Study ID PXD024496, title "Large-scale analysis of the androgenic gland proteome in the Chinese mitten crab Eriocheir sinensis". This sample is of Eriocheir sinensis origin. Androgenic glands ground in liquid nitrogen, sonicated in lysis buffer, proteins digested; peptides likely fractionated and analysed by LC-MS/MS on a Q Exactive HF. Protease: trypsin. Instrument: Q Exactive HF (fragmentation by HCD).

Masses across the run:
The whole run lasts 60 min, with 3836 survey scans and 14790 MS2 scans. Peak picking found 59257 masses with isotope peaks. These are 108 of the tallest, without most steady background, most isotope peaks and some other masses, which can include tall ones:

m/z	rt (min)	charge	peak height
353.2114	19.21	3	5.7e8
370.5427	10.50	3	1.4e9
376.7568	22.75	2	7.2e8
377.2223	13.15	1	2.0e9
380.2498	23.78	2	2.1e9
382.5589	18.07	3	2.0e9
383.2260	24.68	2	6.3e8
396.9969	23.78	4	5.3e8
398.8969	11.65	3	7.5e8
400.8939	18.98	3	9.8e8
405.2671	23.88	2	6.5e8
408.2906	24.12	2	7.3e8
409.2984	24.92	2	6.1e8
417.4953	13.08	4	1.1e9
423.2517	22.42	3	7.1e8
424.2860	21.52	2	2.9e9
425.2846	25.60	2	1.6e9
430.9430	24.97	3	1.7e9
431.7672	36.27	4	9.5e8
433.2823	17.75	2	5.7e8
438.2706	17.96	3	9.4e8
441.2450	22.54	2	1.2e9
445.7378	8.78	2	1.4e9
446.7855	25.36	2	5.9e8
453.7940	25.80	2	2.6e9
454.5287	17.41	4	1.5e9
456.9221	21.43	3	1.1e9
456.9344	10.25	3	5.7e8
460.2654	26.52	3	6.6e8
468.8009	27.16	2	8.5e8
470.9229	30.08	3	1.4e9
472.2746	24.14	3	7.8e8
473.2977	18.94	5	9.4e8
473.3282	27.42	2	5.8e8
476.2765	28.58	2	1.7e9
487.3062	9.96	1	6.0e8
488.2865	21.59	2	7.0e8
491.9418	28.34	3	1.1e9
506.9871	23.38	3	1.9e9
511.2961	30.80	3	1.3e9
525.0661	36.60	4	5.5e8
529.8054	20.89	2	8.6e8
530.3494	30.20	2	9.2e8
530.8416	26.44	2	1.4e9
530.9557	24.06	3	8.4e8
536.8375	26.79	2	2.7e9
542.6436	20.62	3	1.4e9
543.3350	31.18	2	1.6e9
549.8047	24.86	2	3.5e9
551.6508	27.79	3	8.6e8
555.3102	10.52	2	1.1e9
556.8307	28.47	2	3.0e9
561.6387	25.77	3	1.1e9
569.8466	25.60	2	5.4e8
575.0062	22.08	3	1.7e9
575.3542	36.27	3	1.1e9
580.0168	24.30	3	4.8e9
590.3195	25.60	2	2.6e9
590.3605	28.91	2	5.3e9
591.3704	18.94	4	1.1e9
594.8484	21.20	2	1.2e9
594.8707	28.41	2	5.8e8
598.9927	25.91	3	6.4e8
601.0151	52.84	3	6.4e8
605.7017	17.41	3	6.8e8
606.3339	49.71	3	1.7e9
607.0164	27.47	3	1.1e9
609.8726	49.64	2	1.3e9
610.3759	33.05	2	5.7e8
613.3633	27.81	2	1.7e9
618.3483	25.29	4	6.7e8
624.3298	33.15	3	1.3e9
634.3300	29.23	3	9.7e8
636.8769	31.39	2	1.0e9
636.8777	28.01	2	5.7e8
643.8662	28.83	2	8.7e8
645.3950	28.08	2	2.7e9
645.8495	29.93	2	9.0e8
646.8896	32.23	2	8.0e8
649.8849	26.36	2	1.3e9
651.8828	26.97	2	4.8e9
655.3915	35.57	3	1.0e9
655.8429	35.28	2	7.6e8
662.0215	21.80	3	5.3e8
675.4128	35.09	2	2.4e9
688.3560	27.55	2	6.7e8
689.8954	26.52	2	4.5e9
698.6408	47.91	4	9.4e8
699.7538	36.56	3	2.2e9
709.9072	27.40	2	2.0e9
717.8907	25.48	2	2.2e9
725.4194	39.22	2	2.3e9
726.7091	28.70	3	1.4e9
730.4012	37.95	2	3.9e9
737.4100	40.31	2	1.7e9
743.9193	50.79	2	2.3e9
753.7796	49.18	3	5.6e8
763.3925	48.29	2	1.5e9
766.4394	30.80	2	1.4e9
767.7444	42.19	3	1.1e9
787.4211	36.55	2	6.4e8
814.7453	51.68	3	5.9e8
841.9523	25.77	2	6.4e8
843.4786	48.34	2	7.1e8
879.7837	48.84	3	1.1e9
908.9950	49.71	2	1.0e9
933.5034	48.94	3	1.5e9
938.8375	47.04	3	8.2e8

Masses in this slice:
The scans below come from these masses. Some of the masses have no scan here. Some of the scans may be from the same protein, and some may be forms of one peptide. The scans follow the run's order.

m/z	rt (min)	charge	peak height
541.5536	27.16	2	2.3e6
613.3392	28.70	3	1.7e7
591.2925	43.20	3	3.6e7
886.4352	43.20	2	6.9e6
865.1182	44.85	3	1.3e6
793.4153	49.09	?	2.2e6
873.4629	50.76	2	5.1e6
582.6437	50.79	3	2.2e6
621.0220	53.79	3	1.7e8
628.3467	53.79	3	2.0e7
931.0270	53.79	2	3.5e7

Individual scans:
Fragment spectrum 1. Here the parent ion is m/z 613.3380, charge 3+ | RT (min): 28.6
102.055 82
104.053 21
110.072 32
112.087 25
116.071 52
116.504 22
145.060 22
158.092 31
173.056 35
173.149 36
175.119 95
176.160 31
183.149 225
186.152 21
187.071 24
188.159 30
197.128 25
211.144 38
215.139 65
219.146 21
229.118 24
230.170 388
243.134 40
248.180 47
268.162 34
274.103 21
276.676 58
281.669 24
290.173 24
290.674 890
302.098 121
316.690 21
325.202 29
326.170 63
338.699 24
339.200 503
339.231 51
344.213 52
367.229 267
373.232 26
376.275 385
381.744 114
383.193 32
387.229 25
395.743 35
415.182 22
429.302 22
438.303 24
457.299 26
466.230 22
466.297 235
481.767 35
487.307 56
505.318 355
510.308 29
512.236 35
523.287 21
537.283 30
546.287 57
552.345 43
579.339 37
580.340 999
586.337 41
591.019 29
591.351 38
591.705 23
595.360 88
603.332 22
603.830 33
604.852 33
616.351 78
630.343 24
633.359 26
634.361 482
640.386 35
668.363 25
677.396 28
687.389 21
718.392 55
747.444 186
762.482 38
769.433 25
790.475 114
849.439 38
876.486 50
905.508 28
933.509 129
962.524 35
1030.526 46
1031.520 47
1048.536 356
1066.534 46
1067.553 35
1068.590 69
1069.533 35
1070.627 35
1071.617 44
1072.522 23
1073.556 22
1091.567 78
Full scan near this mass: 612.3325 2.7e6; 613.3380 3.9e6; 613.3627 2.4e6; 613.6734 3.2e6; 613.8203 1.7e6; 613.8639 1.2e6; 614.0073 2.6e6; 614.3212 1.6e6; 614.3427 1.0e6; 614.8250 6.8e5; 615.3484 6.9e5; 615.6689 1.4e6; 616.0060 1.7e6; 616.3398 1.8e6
Labelled peaks: 102.06: immonium E; 110.07: immonium H; 145.06: internal N(deam)G-CO; 173.06: internal N(deam)G; 183.15: internal PL-CO; 187.07: internal GE; 211.14: internal PL; 215.14: internal EI-CO; 229.12: internal LN(deam); 230.17: intact tag; 243.13: internal EI; 281.67: b3-H2O^2; 290.67: b3^2; 302.10: internal N(deam)GE; 326.17: internal PLN(deam); 339.20: b4^2; 339.23: a1; 367.23: b1; 376.28: y1; 383.19: internal PLN(deam)G; 387.23: b5-NH3^2; 395.74: b5^2; 415.18: internal LN(deam)GE; 438.30: a2; 466.30: b2; 481.77: b7^2; 487.31: y2-H2O; 505.32: y2; 512.24: internal PLN(deam)GE; 537.28: b8-H2O^2; 546.29: b8^2; 552.35: a3; 580.34: b3; 616.35: y3-H2O; 634.36: y3; 677.40: b4; 747.44: y4; 762.48: a5; 790.48: b5; 876.49: y5; 905.51: b6; 933.51: y6; 962.52: b7; 1030.53: y7-H2O; 1048.54: y7; 1073.56: b8-H2O; 1091.57: b8
Candidates, best first:
- (tmt)-HVNPLN(deam)GEIEEK(tmt) 99%

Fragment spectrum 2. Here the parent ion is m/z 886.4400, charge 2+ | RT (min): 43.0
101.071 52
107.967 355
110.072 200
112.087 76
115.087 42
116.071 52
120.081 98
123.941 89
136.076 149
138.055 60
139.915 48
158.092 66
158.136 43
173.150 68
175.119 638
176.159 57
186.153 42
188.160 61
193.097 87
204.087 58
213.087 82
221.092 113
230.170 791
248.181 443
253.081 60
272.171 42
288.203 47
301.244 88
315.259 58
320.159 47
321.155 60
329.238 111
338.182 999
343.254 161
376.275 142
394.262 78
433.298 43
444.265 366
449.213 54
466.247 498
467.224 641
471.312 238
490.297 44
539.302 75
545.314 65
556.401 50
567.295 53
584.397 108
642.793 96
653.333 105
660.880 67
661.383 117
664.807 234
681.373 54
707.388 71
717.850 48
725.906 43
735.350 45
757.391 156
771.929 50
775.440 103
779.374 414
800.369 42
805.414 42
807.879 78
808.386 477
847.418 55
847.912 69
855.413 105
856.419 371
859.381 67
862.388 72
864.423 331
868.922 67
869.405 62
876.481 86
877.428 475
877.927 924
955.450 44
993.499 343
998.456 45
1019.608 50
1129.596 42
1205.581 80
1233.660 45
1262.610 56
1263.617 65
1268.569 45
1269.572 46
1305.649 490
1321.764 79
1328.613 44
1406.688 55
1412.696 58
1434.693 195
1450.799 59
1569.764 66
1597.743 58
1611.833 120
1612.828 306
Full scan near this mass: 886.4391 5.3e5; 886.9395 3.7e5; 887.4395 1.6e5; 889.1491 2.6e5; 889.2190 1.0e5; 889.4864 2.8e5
Labelled peaks: 112.09: immonium R-NH3; 136.08: immonium Y; 158.09: y1-NH3; 175.12: y1; 230.17: intact tag; 301.24: a1; 321.16: y2-NH3; 329.24: b1; 338.18: y2; 444.27: b2; 449.21: y3-H2O; 467.22: y3; 545.31: b3; 664.81: y11^2; 779.37: b5; 877.43: prec-H2O^2; 877.93: prec-NH3^2; 993.50: y8; 1305.65: b10; 1328.61: y11; 1406.69: a11; 1434.69: b11; 1569.76: a12; 1597.74: b12
Candidates, best first:
- (tmt)-VDTPDILNADEYR + a sodium ion in place of a proton (+21.982 Da) (site open) 90%

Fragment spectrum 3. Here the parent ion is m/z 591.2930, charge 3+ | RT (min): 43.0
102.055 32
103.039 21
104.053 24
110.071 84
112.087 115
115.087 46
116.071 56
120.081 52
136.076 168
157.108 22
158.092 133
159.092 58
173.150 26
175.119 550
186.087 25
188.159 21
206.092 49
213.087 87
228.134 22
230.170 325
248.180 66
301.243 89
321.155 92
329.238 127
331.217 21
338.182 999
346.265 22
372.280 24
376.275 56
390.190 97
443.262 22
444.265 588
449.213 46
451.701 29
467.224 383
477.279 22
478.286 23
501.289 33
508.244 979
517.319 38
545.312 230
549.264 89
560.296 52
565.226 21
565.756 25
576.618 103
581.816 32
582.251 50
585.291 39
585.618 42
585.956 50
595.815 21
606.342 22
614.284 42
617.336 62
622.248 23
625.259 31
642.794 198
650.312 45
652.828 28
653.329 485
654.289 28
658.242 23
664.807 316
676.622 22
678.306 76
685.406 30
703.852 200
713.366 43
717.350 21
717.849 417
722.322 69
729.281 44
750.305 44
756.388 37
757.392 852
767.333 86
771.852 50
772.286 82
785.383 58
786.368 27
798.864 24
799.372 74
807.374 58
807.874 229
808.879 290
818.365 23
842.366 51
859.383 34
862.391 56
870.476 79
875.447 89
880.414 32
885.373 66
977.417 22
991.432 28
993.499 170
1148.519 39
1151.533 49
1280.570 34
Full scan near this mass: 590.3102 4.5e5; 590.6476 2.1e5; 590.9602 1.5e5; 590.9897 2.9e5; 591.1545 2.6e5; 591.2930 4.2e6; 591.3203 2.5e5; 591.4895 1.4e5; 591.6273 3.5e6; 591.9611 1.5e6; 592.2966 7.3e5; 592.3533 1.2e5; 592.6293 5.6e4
Same neutral mass and time as scan 2, whose b2, b3, y2, y3, y8 and y11^2 are here too. So this is probably the same peptide, though this scan can't settle it alone.
Labelled peaks: no ion series assigned
Candidates, best first: unidentified

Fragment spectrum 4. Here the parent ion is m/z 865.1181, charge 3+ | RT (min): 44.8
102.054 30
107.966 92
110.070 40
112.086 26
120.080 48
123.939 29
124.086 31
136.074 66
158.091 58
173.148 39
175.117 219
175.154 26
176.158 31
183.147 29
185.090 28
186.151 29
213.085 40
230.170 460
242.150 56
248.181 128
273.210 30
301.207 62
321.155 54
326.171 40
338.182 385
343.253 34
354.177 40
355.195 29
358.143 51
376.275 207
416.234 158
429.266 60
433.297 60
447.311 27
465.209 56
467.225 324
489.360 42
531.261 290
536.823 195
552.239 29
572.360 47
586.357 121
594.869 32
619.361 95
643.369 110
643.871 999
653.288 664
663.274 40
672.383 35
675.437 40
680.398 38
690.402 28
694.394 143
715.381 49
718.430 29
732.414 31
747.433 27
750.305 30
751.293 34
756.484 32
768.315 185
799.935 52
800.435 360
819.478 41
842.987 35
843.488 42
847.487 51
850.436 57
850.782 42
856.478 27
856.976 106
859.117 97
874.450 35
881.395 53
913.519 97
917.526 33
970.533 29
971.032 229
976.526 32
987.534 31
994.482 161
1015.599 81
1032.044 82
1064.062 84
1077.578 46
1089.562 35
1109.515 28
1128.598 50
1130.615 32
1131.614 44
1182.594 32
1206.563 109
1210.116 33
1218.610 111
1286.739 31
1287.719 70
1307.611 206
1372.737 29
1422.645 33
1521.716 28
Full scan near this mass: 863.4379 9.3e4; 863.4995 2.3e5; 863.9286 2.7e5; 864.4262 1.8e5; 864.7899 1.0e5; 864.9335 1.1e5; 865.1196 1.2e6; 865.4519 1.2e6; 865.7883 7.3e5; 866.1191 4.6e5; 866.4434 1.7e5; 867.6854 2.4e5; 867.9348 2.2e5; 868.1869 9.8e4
Against scan 2, the neutral mass is about 821.47 Da heavier. Shared peaks include that scan's y1, y2 and y3.
Labelled peaks: 102.05: immonium E; 112.09: immonium R-NH3; 136.07: immonium Y; 158.09: y1-NH3; 175.12: y1; 185.09: internal PD-CO; 213.09: internal PD; 230.17: intact tag; 273.21: a1; 301.21: b1; 321.16: y2-NH3; 326.17: internal PDI; 338.18: y2; 416.23: b2; 467.23: y3; 531.26: b3; 536.82: b6^2; 572.36: internal K(tmt)VD; 586.36: b7^2; 643.87: b8^2; 653.29: y5; 694.39: b9^2; 715.38: b5; 750.31: y6-H2O; 751.29: y6-NH3; 768.32: y6; 800.44: b11^2; 856.98: b12^2; 859.12: prec-H2O^3; 881.40: y7; 913.52: b13^2; 971.03: b14^2; 994.48: y8; 1032.04: y16^2; 1064.06: b16^2; 1089.56: y17^2; 1109.52: y9; 1206.56: y10; 1210.12: b18^2; 1286.74: b8; 1307.61: y11; 1422.65: y12; 1521.72: y13
Candidates, best first:
- (tmt)-ADDLAK(tmt)VDTPDILN(deam)ADEYR 99%

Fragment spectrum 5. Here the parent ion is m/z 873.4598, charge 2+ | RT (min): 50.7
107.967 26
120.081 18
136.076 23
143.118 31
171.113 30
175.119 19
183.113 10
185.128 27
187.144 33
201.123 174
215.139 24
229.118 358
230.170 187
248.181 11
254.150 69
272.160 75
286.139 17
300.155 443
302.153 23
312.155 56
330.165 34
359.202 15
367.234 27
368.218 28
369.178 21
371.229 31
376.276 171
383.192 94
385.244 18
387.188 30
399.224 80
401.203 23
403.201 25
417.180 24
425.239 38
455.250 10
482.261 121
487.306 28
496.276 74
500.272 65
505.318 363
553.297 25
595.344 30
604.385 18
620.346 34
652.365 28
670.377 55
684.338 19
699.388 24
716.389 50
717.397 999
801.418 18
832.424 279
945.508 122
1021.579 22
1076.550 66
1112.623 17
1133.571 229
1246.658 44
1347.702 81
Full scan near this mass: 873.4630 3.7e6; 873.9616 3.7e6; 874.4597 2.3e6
Labelled peaks: 143.12: internal AV-CO; 171.11: internal AV; 185.13: internal LA; 187.14: internal TL-CO; 201.12: a2; 215.14: internal TL; 229.12: b2; 230.17: intact tag; 272.16: a3; 300.16: b3; 302.15: internal LGM; 371.23: a4; 376.28: y1; 385.24: internal LAVT; 399.22: b4; 403.20: internal TLGM; 417.18: internal GMID; 482.26: b5-H2O; 487.31: y2-H2O; 500.27: b5; 505.32: y2; 595.34: b6-H2O; 620.35: y3; 652.37: b7-H2O; 670.38: b7; 699.39: y4-H2O; 717.40: y4; 801.42: b8; 832.42: y5; 945.51: y6; 1076.55: y7; 1133.57: y8; 1246.66: y9; 1347.70: y10
Candidates, best first:
- DLAVTLGMIDPDEK(tmt) 99%

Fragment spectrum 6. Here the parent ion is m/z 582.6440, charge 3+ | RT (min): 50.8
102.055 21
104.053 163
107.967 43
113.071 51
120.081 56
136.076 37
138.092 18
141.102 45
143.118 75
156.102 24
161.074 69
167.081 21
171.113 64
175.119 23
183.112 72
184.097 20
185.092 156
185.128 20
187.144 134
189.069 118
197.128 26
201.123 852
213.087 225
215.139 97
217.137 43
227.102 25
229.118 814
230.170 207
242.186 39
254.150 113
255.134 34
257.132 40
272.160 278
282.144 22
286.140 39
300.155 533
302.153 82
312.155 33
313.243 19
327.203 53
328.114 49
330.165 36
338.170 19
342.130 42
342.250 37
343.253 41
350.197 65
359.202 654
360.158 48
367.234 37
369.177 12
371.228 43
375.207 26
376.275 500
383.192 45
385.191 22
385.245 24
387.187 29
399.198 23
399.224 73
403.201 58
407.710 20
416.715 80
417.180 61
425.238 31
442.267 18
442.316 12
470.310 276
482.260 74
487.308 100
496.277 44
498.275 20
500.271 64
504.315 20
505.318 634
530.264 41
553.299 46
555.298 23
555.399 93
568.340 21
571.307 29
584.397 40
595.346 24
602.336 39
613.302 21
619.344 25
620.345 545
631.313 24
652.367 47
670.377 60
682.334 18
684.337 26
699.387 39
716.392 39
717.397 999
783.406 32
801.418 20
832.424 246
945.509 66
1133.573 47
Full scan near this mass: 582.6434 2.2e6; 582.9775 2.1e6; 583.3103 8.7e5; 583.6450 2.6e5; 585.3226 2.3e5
Same neutral mass as scan 5, in a different charge state and at about the same time. Shared peaks include scan 5's b8, y1, y2, y3, y4, y5, y6 and y8.
Labelled peaks: 102.06: immonium E; 104.05: immonium M; 143.12: internal AV-CO; 161.07: internal GM-CO; 171.11: internal AV; 185.09: internal DP-CO; 185.13: internal LA; 187.14: internal TL-CO; 189.07: internal GM; 197.13: internal TL-H2O; 201.12: a2; 213.09: internal DP; 215.14: internal TL; 229.12: b2; 230.17: intact tag; 272.16: a3; 282.14: b3-H2O; 300.16: b3; 302.15: internal LGM; 328.11: internal DPD; 342.13: internal PDE; 350.20: y4-H2O^2; 359.20: y4^2; 360.16: internal MID; 371.23: a4; 376.28: y1; 385.25: internal LAVT; 399.22: b4; 403.20: internal TLGM; 407.71: y5-H2O^2; 416.72: y5^2; 417.18: internal GMID; 482.26: b5-H2O; 487.31: y2-H2O; 500.27: b5; 505.32: y2; 530.26: y7-NH3^2; 595.35: b6-H2O; 602.34: y3-H2O; 620.35: y3; 652.37: b7-H2O; 670.38: b7; 699.39: y4-H2O; 717.40: y4; 783.41: b8-H2O; 801.42: b8; 832.42: y5; 945.51: y6; 1133.57: y8
Candidates, best first:
- DLAVTLGMIDPDEK(tmt) 99%

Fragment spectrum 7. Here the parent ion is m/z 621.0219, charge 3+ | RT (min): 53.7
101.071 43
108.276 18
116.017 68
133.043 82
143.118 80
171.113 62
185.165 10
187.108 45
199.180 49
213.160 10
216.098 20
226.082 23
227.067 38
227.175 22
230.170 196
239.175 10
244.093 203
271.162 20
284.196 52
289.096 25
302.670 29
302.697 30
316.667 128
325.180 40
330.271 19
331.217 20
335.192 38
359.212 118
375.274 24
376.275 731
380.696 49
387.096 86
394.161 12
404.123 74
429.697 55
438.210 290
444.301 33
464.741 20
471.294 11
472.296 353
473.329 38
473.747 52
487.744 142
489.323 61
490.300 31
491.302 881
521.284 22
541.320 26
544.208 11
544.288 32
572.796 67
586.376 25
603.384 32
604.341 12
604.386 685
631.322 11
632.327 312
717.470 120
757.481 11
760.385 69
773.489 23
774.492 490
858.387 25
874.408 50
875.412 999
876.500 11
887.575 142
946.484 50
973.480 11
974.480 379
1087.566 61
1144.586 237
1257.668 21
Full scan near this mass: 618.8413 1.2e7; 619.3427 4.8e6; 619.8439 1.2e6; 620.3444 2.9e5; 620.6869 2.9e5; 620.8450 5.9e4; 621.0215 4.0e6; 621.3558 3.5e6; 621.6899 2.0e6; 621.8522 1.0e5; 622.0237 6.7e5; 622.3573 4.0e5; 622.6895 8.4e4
Labelled peaks: 101.07: immonium Q; 133.04: immonium C(cam); 143.12: internal LG-CO; 171.11: internal LG; 185.17: internal VL-CO; 199.18: internal LL-CO; 213.16: internal VL; 216.10: internal QD-CO; 227.18: internal LL; 230.17: intact tag; 244.09: internal QD; 284.20: internal LGL; 289.10: internal C(cam)Q; 302.70: y3^2; 331.22: a1; 359.21: b1; 376.28: y1; 404.12: internal C(cam)QD; 444.30: a2; 472.30: b2; 491.30: y2; 586.38: y3-H2O; 604.39: y3; 632.33: b3; 717.47: y4; 760.39: b4; 774.49: y5; 858.39: b5-NH3; 875.41: b5; 887.58: y6; 946.48: a6; 974.48: b6; 1087.57: b7; 1144.59: b8; 1257.67: b9
Candidates, best first:
- (tmt)-EIC(cam)QDVLGLLDK(tmt) 99%

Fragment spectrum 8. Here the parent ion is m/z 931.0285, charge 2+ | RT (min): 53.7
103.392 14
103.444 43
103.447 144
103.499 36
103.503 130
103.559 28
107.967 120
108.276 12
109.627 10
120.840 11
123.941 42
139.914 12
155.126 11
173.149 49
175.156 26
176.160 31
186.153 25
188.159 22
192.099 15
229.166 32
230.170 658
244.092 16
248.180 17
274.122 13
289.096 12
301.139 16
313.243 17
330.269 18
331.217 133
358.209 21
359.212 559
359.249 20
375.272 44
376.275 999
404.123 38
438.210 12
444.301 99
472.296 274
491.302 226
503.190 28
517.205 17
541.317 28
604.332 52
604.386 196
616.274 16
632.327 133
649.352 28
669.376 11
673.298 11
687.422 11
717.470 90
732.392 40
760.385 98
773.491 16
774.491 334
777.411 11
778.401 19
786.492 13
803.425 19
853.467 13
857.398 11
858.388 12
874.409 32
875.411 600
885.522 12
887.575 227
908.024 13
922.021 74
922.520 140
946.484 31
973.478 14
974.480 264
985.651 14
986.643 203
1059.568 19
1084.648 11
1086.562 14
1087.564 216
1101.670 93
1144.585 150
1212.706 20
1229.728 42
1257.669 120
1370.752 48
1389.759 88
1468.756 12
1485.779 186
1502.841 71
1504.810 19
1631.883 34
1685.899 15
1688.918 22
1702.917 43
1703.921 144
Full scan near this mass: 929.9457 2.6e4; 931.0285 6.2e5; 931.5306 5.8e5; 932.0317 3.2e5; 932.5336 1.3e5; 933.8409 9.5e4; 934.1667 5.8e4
The same neutral mass as scan 7, in a different charge state and at about the same time. The peaks in common include that scan's b8, b9, y1, y2, y3, y4, y5 and y6.
Labelled peaks: 230.17: intact tag; 244.09: internal QD; 274.12: internal IC(cam); 289.10: internal C(cam)Q; 331.22: a1; 359.21: b1; 359.25: y1-NH3; 376.28: y1; 404.12: internal C(cam)QD; 444.30: a2; 472.30: b2; 491.30: y2; 503.19: internal C(cam)QDV; 517.21: internal IC(cam)QD; 604.33: a3; 604.39: y3; 632.33: b3; 717.47: y4; 732.39: a4; 760.39: b4; 774.49: y5; 857.40: b5-H2O; 858.39: b5-NH3; 875.41: b5; 887.58: y6; 922.02: prec-H2O^2; 922.52: prec-NH3^2; 946.48: a6; 974.48: b6; 986.64: y7; 1059.57: a7; 1084.65: y8-NH3; 1087.56: b7; 1101.67: y8; 1144.59: b8; 1212.71: y9-NH3; 1229.73: y9; 1257.67: b9; 1370.75: b10; 1389.76: y10; 1468.76: b11-NH3; 1485.78: b11; 1502.84: y11
Candidates, best first:
- (tmt)-EIC(cam)QDVLGLLDK(tmt) 99%

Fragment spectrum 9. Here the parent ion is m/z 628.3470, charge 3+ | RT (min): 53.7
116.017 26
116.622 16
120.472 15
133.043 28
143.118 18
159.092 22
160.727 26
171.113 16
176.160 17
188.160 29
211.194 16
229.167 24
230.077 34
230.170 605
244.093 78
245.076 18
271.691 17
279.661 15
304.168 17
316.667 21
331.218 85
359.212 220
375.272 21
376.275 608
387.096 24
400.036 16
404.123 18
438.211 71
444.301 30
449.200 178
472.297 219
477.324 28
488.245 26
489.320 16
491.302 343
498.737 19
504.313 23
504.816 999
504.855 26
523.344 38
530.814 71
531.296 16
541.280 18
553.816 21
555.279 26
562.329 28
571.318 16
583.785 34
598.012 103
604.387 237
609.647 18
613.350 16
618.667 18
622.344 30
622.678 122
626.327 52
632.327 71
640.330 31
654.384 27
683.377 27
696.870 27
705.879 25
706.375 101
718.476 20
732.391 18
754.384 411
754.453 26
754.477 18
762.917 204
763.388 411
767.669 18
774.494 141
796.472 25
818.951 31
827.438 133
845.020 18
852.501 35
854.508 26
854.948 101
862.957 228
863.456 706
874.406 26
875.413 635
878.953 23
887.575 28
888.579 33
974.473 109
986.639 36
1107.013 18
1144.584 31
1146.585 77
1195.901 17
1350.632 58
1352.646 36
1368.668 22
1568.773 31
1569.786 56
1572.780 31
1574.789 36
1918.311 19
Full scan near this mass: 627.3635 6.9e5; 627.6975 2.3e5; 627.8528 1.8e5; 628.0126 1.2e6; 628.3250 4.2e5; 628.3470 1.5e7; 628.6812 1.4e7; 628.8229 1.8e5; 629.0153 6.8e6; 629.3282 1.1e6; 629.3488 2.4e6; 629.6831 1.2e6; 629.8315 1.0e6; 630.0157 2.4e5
Labelled peaks: no ion series assigned
Candidates, best first: unknown

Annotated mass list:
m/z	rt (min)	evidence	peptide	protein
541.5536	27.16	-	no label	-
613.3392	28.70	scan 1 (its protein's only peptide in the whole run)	(tmt)-HVNPLN(deam)GEIEEK(tmt)	Calnexin (A0A193DUV6) (rests on one peptide)
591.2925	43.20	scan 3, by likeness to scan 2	(tmt)-VDTPDILNADEYR with a sodium ion in place of a proton (+21.982 Da); the site is not settled	FAMeT
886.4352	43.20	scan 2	(tmt)-VDTPDILNADEYR with a sodium ion in place of a proton (+21.982 Da) (unlocalised)	FAMeT
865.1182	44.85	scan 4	(tmt)-ADDLAK(tmt)VDTPDILN(deam)ADEYR	FAMeT
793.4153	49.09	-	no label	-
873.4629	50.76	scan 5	DLAVTLGMIDPDEK(tmt)	PRX6
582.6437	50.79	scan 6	DLAVTLGMIDPDEK(tmt)	PRX6
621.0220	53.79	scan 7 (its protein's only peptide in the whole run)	(tmt)-EIC(cam)QDVLGLLDK(tmt)	14-3-3 protein zeta (K7P5U0) (rests on one peptide)
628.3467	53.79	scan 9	no label	-
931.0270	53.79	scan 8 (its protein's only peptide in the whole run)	(tmt)-EIC(cam)QDVLGLLDK(tmt)	14-3-3 protein zeta (K7P5U0) (rests on one peptide)

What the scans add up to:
- Scans 2 and 4: 2 peptides of Farnesoic acid O-methyltransferase (FAMeT, D0ENM5, Eriocheir sinensis). These scans cover residues 71-89 of its 276 residues.